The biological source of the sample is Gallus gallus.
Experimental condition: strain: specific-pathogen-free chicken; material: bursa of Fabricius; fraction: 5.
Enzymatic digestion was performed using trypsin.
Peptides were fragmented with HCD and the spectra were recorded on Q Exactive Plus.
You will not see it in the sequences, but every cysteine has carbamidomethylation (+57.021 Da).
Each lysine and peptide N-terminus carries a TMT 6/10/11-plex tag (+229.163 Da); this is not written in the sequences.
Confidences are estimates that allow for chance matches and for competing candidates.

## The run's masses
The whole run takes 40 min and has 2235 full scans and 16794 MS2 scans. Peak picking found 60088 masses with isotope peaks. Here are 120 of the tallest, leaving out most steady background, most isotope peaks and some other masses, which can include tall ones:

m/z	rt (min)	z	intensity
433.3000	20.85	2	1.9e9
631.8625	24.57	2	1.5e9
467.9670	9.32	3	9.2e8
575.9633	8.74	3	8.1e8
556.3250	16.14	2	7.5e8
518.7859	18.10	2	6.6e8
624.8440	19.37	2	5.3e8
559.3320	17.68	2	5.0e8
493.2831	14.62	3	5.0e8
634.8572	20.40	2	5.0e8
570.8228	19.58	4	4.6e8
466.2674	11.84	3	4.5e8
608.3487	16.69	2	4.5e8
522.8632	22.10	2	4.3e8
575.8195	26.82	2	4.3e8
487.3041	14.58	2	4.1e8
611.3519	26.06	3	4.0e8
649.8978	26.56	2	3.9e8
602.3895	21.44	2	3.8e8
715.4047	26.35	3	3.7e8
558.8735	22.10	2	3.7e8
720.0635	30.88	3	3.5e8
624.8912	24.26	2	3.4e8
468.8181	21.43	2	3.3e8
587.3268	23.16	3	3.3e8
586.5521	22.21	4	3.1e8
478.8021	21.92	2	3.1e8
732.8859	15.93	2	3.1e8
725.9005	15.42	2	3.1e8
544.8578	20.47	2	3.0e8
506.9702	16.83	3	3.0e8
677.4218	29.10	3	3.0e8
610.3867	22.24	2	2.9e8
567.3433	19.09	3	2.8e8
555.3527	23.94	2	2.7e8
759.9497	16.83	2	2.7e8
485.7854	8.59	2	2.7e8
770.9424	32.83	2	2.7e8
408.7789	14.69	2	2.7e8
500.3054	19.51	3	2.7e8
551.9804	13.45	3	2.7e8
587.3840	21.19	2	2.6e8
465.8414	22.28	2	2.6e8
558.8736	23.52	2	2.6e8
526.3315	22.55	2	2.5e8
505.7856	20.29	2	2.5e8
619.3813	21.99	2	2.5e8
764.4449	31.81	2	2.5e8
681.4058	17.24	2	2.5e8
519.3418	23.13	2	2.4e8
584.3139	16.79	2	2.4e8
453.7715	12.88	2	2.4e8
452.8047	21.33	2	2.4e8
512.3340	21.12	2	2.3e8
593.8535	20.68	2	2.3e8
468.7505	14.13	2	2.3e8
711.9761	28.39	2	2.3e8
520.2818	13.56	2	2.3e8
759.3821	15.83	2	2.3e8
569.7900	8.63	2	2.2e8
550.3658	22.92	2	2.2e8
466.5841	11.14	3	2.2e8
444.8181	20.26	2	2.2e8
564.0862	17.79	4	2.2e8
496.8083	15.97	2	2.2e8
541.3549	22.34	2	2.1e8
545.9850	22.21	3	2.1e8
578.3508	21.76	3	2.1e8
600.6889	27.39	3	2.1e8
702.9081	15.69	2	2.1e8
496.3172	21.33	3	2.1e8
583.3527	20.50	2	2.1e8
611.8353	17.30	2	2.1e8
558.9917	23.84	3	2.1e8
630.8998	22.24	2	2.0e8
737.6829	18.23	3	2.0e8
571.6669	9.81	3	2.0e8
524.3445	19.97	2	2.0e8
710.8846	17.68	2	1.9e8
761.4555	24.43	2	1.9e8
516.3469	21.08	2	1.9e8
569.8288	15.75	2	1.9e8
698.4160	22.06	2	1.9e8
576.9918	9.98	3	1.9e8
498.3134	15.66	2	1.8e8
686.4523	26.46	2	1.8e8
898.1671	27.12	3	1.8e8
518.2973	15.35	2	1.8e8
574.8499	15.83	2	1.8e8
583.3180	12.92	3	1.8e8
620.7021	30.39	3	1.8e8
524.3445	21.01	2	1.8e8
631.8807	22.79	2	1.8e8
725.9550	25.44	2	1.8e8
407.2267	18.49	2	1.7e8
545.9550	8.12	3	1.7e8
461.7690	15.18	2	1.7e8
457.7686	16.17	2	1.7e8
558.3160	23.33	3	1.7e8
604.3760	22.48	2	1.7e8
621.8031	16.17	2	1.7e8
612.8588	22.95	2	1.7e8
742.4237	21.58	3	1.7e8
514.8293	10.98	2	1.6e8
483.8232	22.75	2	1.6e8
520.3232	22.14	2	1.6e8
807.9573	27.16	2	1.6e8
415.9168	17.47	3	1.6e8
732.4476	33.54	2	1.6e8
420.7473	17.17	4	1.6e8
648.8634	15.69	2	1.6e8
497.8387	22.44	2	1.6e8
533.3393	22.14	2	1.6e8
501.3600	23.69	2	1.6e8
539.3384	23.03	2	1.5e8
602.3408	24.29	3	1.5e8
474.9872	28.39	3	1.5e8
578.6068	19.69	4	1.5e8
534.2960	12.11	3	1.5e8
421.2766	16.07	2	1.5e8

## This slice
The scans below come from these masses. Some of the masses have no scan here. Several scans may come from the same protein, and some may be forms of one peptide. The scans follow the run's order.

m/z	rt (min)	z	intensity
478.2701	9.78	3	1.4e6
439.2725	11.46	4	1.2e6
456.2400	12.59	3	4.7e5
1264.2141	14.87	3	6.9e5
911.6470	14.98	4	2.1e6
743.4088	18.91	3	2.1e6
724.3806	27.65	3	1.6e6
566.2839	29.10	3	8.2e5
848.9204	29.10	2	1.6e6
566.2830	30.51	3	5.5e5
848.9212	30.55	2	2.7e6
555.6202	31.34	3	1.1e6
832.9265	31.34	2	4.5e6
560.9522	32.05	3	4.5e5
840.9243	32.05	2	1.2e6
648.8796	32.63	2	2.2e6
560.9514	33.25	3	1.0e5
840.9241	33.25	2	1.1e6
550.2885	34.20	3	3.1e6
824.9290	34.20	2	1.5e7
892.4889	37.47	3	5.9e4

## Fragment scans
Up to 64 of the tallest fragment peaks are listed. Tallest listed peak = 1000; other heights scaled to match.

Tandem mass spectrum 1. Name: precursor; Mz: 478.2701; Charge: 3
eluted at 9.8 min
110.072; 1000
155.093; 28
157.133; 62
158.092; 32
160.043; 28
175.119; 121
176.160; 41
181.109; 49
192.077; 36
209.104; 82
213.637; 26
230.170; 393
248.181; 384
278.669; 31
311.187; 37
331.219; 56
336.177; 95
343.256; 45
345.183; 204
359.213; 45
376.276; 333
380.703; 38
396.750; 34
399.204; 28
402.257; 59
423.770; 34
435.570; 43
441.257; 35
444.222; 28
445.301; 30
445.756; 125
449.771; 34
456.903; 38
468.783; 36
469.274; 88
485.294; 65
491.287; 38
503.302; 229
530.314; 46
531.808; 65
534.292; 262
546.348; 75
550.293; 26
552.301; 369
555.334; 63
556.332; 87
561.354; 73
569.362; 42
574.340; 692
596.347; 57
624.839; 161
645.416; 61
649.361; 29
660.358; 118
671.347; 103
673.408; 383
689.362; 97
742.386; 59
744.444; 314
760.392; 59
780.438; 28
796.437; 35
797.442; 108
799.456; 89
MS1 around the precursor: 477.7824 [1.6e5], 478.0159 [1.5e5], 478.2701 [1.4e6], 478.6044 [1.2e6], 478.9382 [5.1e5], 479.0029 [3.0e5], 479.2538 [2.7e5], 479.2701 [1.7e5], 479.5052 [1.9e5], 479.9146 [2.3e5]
Peak identities:
376.276	y1 +K
689.362	y3 +H[+15.9949]C
345.183	y3++
760.392	y4 +A
380.703	y4++
331.219	b1 +T
402.257	b2 +A
503.302	b3 +T
574.340	b4 +A
673.408	b5 +V
744.444	b6 +A
671.347	y3-H2O
742.386	y4-H2O
485.294	b3-H2O
556.332	b4-H2O
546.348	a4
645.416	a5
110.072	imm. H
230.170	intact tag
Best match: TATAVAH[+15.9949]CK (90%)

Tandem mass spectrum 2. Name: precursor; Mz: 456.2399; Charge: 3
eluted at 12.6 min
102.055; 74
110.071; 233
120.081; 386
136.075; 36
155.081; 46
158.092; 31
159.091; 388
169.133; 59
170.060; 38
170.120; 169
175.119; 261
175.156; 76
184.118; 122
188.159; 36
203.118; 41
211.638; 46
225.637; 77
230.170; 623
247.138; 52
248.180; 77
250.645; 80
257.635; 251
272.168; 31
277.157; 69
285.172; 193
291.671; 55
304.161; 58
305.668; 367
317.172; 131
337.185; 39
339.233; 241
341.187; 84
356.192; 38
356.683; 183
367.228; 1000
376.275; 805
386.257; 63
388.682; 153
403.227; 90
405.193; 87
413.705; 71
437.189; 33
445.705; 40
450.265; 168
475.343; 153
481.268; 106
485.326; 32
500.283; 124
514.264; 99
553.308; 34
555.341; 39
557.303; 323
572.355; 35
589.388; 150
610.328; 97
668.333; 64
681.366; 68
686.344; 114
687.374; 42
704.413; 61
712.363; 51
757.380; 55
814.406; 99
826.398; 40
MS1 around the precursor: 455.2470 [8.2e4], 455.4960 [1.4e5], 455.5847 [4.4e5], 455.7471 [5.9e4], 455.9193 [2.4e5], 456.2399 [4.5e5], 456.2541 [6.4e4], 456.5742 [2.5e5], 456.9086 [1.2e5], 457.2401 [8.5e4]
Peak identities:
175.119	y1 +R
304.161	y2 +Q[+0.9840]
403.227	y3 +V
500.283	y4 +P
250.645	y4++
557.303	y5 +G
686.344	y6 +E
757.380	y7 +A
814.406	y8 +G
367.228	b1 +H
184.118	b1++
553.308	b2 +W
277.157	b2++
610.328	b3 +G
305.668	b3++
681.366	b4 +A
341.187	b4++
158.092	y1-NH3
668.333	y6-H2O
339.233	a1
155.081	GP internal
102.055	imm. E
110.071	imm. H
159.091	imm. W
230.170	intact tag
Best match: HWGAEGPVQ[+0.9840]R (99%)

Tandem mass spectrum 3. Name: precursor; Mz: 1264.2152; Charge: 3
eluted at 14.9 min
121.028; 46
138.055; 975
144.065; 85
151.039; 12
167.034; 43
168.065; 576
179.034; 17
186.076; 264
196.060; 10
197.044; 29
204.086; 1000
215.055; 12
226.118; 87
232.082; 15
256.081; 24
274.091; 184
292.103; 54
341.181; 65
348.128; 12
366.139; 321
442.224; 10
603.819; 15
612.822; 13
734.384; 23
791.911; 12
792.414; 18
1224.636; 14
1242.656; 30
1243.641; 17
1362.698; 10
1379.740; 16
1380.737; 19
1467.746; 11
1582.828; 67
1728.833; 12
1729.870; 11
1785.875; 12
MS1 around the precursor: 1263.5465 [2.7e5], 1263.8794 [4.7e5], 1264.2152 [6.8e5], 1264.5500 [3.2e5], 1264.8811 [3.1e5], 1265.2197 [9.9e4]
Peak identities:
341.181	y3 +PQP
442.224	y4 +T
226.118	y2-H2O
138.055	HexNAc fragment
144.065	HexNAc fragment
168.065	HexNAc-2H2O
186.076	HexNAc-H2O
204.086	HexNAc
274.091	NeuAc-H2O
292.103	NeuAc
366.139	HexHexNAc
791.911	Y1++
1379.740	Y0
1582.828	Y1
1785.875	Y2
792.414	Y1++ iso1
1380.737	Y0 iso1
Best match: GHLNVTSTPQP, glycosylated (about 2409 Da of glycan, composition uncertain), taking the precursor as the M+2 isotope peak (90%)

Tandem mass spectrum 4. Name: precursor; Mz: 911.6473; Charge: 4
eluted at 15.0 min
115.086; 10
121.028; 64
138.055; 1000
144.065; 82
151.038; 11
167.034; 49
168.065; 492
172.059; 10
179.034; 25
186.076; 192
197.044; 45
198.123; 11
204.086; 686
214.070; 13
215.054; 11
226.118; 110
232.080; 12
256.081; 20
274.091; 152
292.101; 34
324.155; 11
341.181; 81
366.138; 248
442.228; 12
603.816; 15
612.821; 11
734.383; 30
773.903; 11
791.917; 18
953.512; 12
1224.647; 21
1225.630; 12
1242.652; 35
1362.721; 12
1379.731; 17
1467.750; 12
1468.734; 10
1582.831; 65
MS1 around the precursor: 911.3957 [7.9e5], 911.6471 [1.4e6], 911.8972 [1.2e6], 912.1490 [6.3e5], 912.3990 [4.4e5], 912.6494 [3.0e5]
Peak identities:
341.181	y3 +PQP
442.228	y4 +T
226.118	y2-H2O
324.155	y3-NH3
138.055	HexNAc fragment
144.065	HexNAc fragment
168.065	HexNAc-2H2O
186.076	HexNAc-H2O
204.086	HexNAc
366.138	HexHexNAc
791.917	Y1++
1379.731	Y0
1582.831	Y1
Best match: GHLNVTSTPQP plus an N-glycan near 2264 Da; its composition is open (90%)

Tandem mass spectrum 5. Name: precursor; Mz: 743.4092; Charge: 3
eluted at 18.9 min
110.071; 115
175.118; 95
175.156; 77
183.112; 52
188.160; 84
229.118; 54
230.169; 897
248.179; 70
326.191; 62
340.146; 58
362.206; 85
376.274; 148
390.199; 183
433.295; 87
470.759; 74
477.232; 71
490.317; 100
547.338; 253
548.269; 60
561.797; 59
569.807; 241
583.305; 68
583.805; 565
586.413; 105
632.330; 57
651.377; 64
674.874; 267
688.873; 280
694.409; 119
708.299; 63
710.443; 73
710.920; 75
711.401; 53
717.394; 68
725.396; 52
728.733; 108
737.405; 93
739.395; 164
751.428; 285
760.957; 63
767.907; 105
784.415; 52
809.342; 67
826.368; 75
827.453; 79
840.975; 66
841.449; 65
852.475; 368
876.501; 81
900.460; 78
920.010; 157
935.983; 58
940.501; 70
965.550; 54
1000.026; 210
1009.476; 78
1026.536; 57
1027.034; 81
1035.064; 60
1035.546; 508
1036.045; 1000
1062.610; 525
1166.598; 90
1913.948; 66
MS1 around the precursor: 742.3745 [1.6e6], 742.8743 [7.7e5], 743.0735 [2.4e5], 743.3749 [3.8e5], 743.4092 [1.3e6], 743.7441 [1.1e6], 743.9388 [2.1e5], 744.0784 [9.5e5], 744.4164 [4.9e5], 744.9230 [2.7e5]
Peak identities:
376.274	y1 +K
433.295	y2 +G
490.317	y3 +G
547.338	y4 +G
694.409	y5 +F
751.428	y6 +G
852.475	y7 +T
965.550	y8 +I
1062.610	y9 +P
710.443	y10++ +K
760.957	y11++ +T
840.975	y12++ +C
876.501	y13++ +A
920.010	y14++ +S
390.199	b1 +C
477.232	b2 +S
548.269	b3 +A
708.299	b4 +C
809.342	b5 +T
1166.598	b6 +K
583.805	b6++
632.330	b7++ +P
688.873	b8++ +I
739.395	b9++ +T
767.907	b10++ +G
362.206	a1
737.405	p-H2O+++
230.169	intact tag
Best match: CSACTKPITGFGGGK (99%)

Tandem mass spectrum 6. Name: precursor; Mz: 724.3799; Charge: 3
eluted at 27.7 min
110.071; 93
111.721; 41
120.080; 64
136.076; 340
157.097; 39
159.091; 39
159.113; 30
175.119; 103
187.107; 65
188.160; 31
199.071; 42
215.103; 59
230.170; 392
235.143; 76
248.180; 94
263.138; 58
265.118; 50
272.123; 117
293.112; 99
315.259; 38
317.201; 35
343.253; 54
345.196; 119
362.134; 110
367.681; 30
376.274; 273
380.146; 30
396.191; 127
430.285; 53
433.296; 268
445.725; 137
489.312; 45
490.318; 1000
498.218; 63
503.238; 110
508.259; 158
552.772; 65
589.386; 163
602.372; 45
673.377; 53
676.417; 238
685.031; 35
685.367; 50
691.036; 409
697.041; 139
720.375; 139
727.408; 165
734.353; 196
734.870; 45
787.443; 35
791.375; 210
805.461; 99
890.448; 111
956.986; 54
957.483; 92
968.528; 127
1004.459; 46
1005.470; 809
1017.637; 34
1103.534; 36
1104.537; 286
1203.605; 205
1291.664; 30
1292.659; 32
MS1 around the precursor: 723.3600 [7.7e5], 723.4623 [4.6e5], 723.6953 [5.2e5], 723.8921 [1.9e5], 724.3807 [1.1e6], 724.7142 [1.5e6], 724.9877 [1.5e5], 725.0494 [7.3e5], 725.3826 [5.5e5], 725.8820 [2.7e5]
Peak identities:
376.274	y1 +K
433.296	y2 +G
490.318	y3 +G
589.386	y4 +V
676.417	y5 +S
805.461	y6 +E
968.528	y7 +Y
345.196	b1 +D
508.259	b2 +Y
734.353	b4 +PE
791.375	b5 +G
890.448	b6 +V
1005.470	b7 +D
1104.537	b8 +V
1203.605	b9 +V
787.443	y6-H2O
317.201	a1
157.097	GV internal
159.113	SV-CO internal
187.107	SV internal
215.103	VD internal
235.143	VY-CO internal
263.138	VY internal
265.118	YE-CO internal
272.123	GVD internal
293.112	YE internal
362.134	YES-H2O internal
380.146	YES internal
498.218	PEGVD internal
136.076	imm. Y
230.170	intact tag
Best match: DYPEGVDVVYESVGGK (99%)

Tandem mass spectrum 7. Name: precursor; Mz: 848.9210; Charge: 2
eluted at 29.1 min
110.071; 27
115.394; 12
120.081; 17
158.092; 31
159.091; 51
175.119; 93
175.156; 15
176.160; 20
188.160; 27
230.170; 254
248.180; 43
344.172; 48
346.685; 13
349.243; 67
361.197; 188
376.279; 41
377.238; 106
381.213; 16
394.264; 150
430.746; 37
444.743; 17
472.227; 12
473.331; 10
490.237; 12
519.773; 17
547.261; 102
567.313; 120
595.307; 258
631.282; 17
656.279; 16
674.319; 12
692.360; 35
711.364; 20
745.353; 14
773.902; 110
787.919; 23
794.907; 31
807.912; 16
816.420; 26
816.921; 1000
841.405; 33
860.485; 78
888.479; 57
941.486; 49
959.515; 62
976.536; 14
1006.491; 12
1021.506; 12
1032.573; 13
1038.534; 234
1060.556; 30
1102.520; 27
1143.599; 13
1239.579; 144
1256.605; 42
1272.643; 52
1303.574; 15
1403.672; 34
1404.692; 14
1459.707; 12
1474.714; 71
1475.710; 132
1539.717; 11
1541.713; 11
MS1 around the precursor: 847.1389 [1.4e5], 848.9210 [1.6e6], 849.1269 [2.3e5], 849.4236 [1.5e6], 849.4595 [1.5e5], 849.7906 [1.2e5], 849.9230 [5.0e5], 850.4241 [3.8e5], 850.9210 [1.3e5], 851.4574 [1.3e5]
Peak identities:
175.119	y1 +R
361.197	y2 +W
490.237	y3 +E
1102.520	y9
377.238	b1 +F
595.307	b2 +W[+31.9898]
692.360	b3 +P
888.479	b5 +PV
959.515	b6 +A
1060.556	b7 +T
158.092	y1-NH3
344.172	y2-NH3
472.227	y3-H2O
674.319	y5-CH4SO
941.486	y8-CH4SO
1038.534	y9-CH4SO
1256.605	y10-CH4SO
1303.574	y10-NH3
1143.599	b8-CH4SO
1272.643	b9-CH4SO
349.243	a1
567.313	a2
860.485	a5
1032.573	a7
816.921	p-CH4SO++
120.081	imm. F
159.091	imm. W
230.170	intact tag
Best match: FW[+31.9898]PPVATM[+15.9949]EWR (90%)

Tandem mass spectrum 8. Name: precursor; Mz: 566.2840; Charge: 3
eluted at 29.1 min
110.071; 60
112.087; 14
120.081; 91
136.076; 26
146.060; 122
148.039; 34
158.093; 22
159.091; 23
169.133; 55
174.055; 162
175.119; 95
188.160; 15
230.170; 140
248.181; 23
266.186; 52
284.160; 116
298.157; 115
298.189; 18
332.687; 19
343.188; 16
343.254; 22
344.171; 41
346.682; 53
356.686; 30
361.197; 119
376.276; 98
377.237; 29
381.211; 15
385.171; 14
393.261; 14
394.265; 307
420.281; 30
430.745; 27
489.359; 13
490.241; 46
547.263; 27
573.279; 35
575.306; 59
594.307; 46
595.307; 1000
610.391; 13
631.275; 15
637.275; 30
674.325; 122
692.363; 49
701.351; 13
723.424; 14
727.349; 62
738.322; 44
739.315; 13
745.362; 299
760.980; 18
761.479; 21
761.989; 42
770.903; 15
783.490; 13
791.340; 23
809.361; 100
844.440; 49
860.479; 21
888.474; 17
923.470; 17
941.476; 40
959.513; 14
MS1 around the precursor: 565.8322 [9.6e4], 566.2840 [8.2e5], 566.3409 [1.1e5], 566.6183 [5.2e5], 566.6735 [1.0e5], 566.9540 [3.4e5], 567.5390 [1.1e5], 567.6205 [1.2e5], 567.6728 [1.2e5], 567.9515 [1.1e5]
The same neutral mass as scan 7, at another charge and at about the same time. The peaks in common include scan 7's b1, b2, b3, b5, b6, y1, y2 and y3.
Peak identities:
175.119	y1 +R
361.197	y2 +W
490.241	y3 +E
637.275	y4 +M[+15.9949]
738.322	y5 +T
809.361	y6 +A
377.237	b1 +F
595.307	b2 +W[+31.9898]
692.363	b3 +P
888.474	b5 +PV
959.513	b6 +A
158.093	y1-NH3
343.188	y2-H2O
344.171	y2-NH3
573.279	y4-CH4SO
674.325	y5-CH4SO
745.362	y6-CH4SO
791.340	y6-H2O
941.476	y8-CH4SO
860.479	a5
112.087	imm. R-NH3
120.081	imm. F
159.091	imm. W
230.170	intact tag
Best match: FW[+31.9898]PPVATM[+15.9949]EWR (90%)

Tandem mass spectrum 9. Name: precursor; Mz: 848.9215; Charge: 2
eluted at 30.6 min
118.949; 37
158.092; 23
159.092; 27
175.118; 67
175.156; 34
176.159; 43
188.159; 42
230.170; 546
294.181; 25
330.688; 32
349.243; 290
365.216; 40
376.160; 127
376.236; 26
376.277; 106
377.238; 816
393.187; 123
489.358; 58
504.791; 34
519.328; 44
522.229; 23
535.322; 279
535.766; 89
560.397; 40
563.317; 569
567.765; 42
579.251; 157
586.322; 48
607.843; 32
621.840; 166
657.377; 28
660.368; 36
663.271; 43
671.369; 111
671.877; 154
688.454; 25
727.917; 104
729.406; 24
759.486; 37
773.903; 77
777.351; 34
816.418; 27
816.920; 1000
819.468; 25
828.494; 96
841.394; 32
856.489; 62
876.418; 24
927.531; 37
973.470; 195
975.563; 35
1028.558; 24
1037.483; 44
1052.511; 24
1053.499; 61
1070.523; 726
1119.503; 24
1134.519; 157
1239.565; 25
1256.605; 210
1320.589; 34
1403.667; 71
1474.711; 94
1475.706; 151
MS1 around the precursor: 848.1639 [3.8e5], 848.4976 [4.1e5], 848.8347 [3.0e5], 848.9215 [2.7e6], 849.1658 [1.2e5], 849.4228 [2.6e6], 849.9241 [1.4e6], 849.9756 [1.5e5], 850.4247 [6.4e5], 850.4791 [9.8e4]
Peak identities:
175.118	y1 +R
393.187	y2 +W[+31.9898]
522.229	y3 +E
1134.519	y9
567.765	y9++
1320.589	y10 +W
377.238	b1 +F
563.317	b2 +W
660.368	b3 +P
856.489	b5 +PV
927.531	b6 +A
158.092	y1-NH3
376.160	y2-NH3
777.351	y6-CH4SO
876.418	y7-CH4SO
973.470	y8-CH4SO
1070.523	y9-CH4SO
535.766	y9-CH4SO++
1256.605	y10-CH4SO
349.243	a1
535.322	a2
828.494	a5
816.920	p-CH4SO++
294.181	PPV internal
365.216	PPVA internal
159.092	imm. W
230.170	intact tag
Best match: FWPPVATM[+15.9949]EW[+31.9898]R (90%)

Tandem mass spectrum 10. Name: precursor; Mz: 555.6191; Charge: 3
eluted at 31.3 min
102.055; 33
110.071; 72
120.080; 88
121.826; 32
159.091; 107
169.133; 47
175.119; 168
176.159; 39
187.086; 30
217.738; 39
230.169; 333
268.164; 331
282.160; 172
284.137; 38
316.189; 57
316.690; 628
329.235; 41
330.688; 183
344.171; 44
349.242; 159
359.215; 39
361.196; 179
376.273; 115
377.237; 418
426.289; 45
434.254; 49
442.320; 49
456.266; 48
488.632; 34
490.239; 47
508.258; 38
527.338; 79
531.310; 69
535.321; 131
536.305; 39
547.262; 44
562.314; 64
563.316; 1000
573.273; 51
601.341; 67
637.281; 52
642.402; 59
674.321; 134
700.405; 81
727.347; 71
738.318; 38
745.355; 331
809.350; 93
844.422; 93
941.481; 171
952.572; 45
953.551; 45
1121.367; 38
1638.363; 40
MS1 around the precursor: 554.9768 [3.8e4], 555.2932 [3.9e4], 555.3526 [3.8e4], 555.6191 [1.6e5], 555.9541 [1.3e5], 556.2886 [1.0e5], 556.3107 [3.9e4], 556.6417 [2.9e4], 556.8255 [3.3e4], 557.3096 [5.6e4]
Relative to scan 7, the neutral mass is about 31.99 Da lighter. Shared peaks include that scan's b1, y1, y2 and y3. Shifted by that mass: that scan's b2 to 563.316.
Peak identities:
175.119	y1 +R
361.196	y2 +W
490.239	y3 +E
637.281	y4 +M[+15.9949]
738.318	y5 +T
809.350	y6 +A
377.237	b1 +F
563.316	b2 +W
344.171	y2-NH3
573.273	y4-CH4SO
674.321	y5-CH4SO
745.355	y6-CH4SO
844.422	y7-CH4SO
941.481	y8-CH4SO
349.242	a1
535.321	a2
268.164	PVA internal
102.055	imm. E
120.080	imm. F
159.091	imm. W
230.169	intact tag
Best match: FWPPVATM[+15.9949]EWR (99%)

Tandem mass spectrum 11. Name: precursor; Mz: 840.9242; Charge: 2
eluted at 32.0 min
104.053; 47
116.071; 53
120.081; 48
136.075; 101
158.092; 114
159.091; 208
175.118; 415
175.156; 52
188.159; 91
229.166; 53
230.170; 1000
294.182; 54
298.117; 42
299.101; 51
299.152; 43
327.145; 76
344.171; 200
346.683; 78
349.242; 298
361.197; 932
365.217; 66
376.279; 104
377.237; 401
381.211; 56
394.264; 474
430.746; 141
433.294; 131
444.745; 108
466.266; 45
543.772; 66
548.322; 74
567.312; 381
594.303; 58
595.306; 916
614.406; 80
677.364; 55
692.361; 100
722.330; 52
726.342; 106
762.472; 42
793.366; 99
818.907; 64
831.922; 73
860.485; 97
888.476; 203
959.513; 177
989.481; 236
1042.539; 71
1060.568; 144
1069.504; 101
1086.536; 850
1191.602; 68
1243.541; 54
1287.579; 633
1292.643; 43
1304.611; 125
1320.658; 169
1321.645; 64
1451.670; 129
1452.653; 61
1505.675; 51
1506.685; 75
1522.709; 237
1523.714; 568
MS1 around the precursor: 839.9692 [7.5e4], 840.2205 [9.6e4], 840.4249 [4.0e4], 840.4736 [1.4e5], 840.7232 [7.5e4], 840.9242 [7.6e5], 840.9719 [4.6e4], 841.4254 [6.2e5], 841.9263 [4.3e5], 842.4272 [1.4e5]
Against scan 7, the neutral mass is about 15.99 Da lighter. The peaks in common include that scan's b1, b2, b3, b5, b6, b7, y1 and y2. Moved by the same mass: scan 7's y9 to 1086.536.
Peak identities:
175.118	y1 +R
361.197	y2 +W
722.330	y5 +TME
793.366	y6 +A
989.481	y8 +PV
1086.536	y9 +P
543.772	y9++
1304.611	y10 +W[+31.9898]
377.237	b1 +F
595.306	b2 +W[+31.9898]
692.361	b3 +P
888.476	b5 +PV
959.513	b6 +A
1060.568	b7 +T
1191.602	b8 +M
1320.658	b9 +E
158.092	y1-NH3
344.171	y2-NH3
1069.504	y9-NH3
1287.579	y10-NH3
1042.539	b7-H2O
349.242	a1
567.312	a2
860.485	a5
1292.643	a9
831.922	p-H2O++
294.182	PPV internal
365.217	PPVA internal
466.266	PPVAT internal
104.053	imm. M
120.081	imm. F
159.091	imm. W
230.170	intact tag
Best match: FW[+31.9898]PPVATMEWR (90%)

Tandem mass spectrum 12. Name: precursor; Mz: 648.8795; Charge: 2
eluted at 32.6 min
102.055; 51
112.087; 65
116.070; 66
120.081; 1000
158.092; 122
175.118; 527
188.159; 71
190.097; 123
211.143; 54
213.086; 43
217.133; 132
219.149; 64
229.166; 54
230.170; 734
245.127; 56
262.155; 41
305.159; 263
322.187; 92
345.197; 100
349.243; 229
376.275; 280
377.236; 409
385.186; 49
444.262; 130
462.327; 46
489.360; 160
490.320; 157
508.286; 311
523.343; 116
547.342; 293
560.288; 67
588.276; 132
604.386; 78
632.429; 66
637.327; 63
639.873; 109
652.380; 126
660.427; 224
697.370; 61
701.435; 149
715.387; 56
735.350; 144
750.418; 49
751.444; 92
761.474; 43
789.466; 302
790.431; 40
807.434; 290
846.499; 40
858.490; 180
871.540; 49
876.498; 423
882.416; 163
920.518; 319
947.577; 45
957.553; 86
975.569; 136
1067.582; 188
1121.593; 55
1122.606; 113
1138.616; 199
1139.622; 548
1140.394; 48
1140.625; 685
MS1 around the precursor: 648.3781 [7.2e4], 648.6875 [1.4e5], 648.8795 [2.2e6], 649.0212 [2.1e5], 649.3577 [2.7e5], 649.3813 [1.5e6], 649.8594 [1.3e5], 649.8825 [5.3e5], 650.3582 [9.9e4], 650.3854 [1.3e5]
Peak identities:
175.118	y1 +R
322.187	y2 +F
508.286	y4 +SV
637.327	y5 +E
750.418	y6 +L
807.434	y7 +G
920.518	y8 +I
377.236	b1 +F
490.320	b2 +I
547.342	b3 +G
660.427	b4 +L
789.466	b5 +E
876.498	b6 +S
975.569	b7 +V
158.092	y1-NH3
305.159	y2-NH3
858.490	b6-H2O
957.553	b7-H2O
349.243	a1
462.327	a2
632.429	a4
761.474	a5
947.577	a7
639.873	p-H2O++
102.055	imm. E
112.087	imm. R-NH3
120.081	imm. F
230.170	intact tag
Best match: FIGLESVFR (99%)

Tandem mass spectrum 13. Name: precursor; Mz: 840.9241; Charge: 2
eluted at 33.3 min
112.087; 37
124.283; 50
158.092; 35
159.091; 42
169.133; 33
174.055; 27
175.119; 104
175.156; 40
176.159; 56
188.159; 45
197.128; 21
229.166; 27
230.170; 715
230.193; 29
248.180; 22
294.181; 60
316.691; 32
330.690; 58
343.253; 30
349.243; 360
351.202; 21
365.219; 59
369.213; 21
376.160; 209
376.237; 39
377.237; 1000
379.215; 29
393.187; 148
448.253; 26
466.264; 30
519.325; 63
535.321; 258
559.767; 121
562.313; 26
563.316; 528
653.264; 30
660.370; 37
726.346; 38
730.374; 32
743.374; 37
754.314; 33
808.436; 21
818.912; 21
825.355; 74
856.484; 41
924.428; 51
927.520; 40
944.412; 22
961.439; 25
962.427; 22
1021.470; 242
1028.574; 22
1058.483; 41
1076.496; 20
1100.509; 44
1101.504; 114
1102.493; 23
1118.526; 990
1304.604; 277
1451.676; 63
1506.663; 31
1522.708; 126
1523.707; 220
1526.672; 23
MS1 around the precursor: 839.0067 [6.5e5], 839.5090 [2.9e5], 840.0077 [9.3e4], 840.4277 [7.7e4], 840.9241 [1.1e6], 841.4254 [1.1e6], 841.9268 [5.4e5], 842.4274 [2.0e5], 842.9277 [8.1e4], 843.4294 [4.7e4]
Same precursor as scan 11. A modification may sit on another residue here, which would move the fragments between the two sites. Shared peaks include that scan's b1, y1 and y10.
Peak identities:
175.119	y1 +R
393.187	y2 +W[+31.9898]
653.264	y4 +ME
754.314	y5 +T
825.355	y6 +A
924.428	y7 +V
1021.470	y8 +P
1118.526	y9 +P
559.767	y9++
1304.604	y10 +W
377.237	b1 +F
563.316	b2 +W
660.370	b3 +P
856.484	b5 +PV
927.520	b6 +A
1028.574	b7 +T
158.092	y1-NH3
376.160	y2-NH3
1100.509	y9-H2O
1101.504	y9-NH3
349.243	a1
535.321	a2
169.133	PV-CO internal
197.128	PV internal
294.181	PPV internal
365.219	PPVA internal
369.213	PVAT internal
466.264	PPVAT internal
112.087	imm. R-NH3
159.091	imm. W
230.170	intact tag
Best match: FWPPVATMEW[+31.9898]R (90%)

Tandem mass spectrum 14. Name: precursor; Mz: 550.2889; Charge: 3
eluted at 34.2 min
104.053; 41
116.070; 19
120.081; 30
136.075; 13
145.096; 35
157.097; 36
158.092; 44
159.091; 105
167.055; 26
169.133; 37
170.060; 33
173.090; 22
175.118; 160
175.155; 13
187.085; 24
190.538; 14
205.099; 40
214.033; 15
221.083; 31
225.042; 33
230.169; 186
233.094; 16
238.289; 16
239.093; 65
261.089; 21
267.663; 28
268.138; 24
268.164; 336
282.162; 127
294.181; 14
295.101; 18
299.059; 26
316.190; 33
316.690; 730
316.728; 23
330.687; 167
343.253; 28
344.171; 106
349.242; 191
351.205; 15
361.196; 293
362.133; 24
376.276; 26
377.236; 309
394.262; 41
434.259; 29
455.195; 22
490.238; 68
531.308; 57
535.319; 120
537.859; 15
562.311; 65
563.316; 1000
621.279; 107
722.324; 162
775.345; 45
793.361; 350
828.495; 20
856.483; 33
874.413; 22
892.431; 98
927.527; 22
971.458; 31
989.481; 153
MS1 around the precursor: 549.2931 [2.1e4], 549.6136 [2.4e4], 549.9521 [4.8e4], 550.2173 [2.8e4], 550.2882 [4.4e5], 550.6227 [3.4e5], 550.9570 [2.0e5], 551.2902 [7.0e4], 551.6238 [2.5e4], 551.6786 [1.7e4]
Compared with scan 10, the neutral mass is about 15.99 Da lighter. The peaks in common include that scan's b1, b2, y1, y2 and y3. Moved by the same mass: that scan's y4 to 621.279, y5 to 722.324, y6 to 793.361.
Peak identities:
175.118	y1 +R
361.196	y2 +W
490.238	y3 +E
621.279	y4 +M
722.324	y5 +T
793.361	y6 +A
892.431	y7 +V
989.481	y8 +P
377.236	b1 +F
563.316	b2 +W
856.483	b5 +PPV
927.527	b6 +A
158.092	y1-NH3
344.171	y2-NH3
775.345	y6-H2O
874.413	y7-H2O
349.242	a1
535.319	a2
828.495	a5
145.096	AT-CO internal
173.090	AT internal
205.099	TM-CO internal
233.094	TM internal
261.089	ME internal
268.164	PVA internal
294.181	PPV internal
362.133	TME internal
104.053	imm. M
120.081	imm. F
159.091	imm. W
230.169	intact tag
Best match: FWPPVATMEWR (99%)

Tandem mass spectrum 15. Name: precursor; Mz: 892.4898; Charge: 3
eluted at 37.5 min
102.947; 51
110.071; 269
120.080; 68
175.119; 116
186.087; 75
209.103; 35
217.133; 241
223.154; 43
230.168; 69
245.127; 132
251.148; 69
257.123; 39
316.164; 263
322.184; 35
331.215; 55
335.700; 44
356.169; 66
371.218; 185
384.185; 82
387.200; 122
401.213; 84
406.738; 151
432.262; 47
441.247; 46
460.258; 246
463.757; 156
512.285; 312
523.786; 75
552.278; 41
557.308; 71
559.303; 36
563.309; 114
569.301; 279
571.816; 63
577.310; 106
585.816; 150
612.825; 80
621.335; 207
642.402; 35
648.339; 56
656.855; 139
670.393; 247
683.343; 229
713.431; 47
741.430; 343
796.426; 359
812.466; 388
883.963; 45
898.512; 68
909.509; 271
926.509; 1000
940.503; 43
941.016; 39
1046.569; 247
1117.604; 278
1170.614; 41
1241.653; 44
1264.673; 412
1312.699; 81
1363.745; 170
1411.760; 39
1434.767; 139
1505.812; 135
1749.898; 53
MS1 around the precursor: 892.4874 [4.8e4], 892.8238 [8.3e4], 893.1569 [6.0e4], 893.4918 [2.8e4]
Peak identities:
175.119	y1 +R
401.213	y3 +PE
569.301	y5 +PA
683.343	y6 +N
796.426	y7 +L
909.509	y8 +L
1046.569	y9 +H
523.786	y9++
1117.604	y10 +A
559.303	y10++
1264.673	y11 +F
1363.745	y12 +V
1434.767	y13 +A
1505.812	y14 +A
331.215	b1 +T
460.258	b2 +E
557.308	b3 +P
670.393	b4 +L
741.430	b5 +A
812.466	b6 +A
926.509	b7 +N
1170.614	b9 +PF
1241.653	b10 +A
1312.699	b11 +A
1411.760	b12 +V
883.963	b15++ +FAH
940.503	b16++ +L
384.185	y3-NH3
552.278	y5-NH3
1749.898	b15-NH3
432.262	a2
642.402	a4
713.431	a5
898.512	a7
186.087	AN internal
209.103	AH internal
217.133	PF-CO internal
223.154	HL-CO internal
245.127	PF internal
251.148	HL internal
257.123	AAN internal
316.164	PFA internal
322.184	AHL internal
356.169	FAH internal
387.200	PFAA internal
110.071	imm. H
120.080	imm. F
230.168	intact tag
Best match: TEPLAANPFAAVFAHLLNPAPER (99%)

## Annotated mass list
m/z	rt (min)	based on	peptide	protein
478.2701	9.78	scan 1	TATAVAH[+15.9949]CK	RPS16
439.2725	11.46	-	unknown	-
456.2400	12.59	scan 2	HWGAEGPVQ[+0.9840]R	B-LA
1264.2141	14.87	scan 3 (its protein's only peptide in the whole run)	GHLNVTSTPQP with an N-glycan of about 2409 Da, composition not settled, taking the precursor as the M+2 isotope peak	CATHB1 (rests on one peptide)
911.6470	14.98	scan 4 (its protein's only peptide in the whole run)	GHLNVTSTPQP carrying about 2264 Da of N-glycan of unsettled composition	CATHB1 (rests on one peptide)
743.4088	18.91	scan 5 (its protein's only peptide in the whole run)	CSACTKPITGFGGGK	FHL3 (rests on one peptide)
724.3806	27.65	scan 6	DYPEGVDVVYESVGGK	ZADH2
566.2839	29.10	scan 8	FW[+31.9898]PPVATM[+15.9949]EWR	B-LA
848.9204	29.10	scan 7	FW[+31.9898]PPVATM[+15.9949]EWR	B-LA
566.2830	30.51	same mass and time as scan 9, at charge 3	FWPPVATM[+15.9949]EW[+31.9898]R	B-LA
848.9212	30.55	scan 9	FWPPVATM[+15.9949]EW[+31.9898]R	B-LA
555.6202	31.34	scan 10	FWPPVATM[+15.9949]EWR	B-LA
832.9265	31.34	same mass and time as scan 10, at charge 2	FWPPVATM[+15.9949]EWR	B-LA
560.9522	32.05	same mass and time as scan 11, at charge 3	FW[+31.9898]PPVATMEWR	B-LA
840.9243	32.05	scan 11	FW[+31.9898]PPVATMEWR	B-LA
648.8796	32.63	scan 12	FIGLESVFR	ZADH2
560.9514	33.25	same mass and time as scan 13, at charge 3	FWPPVATMEW[+31.9898]R	B-LA
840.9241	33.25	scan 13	FWPPVATMEW[+31.9898]R	B-LA
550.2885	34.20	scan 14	FWPPVATMEWR	B-LA
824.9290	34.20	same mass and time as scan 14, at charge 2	FWPPVATMEWR	B-LA
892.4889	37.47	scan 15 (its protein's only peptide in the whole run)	TEPLAANPFAAVFAHLLNPAPER	CNOT11 (rests on one peptide)

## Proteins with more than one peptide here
- Scans 2, 7, 8, 9, 10, 11, 13 and 14: 2 peptides of MHC class II antigen alpha (B-LA, E9M255). These scans cover residues 138-148 and 193-202 of its 255 residues.
- Scans 6 and 12: 2 peptides of 15-oxoprostaglandin 13-reductase (ZADH2, A0A8V0X9H6). These scans cover residues 253-268 and 360-368 of its 394 residues.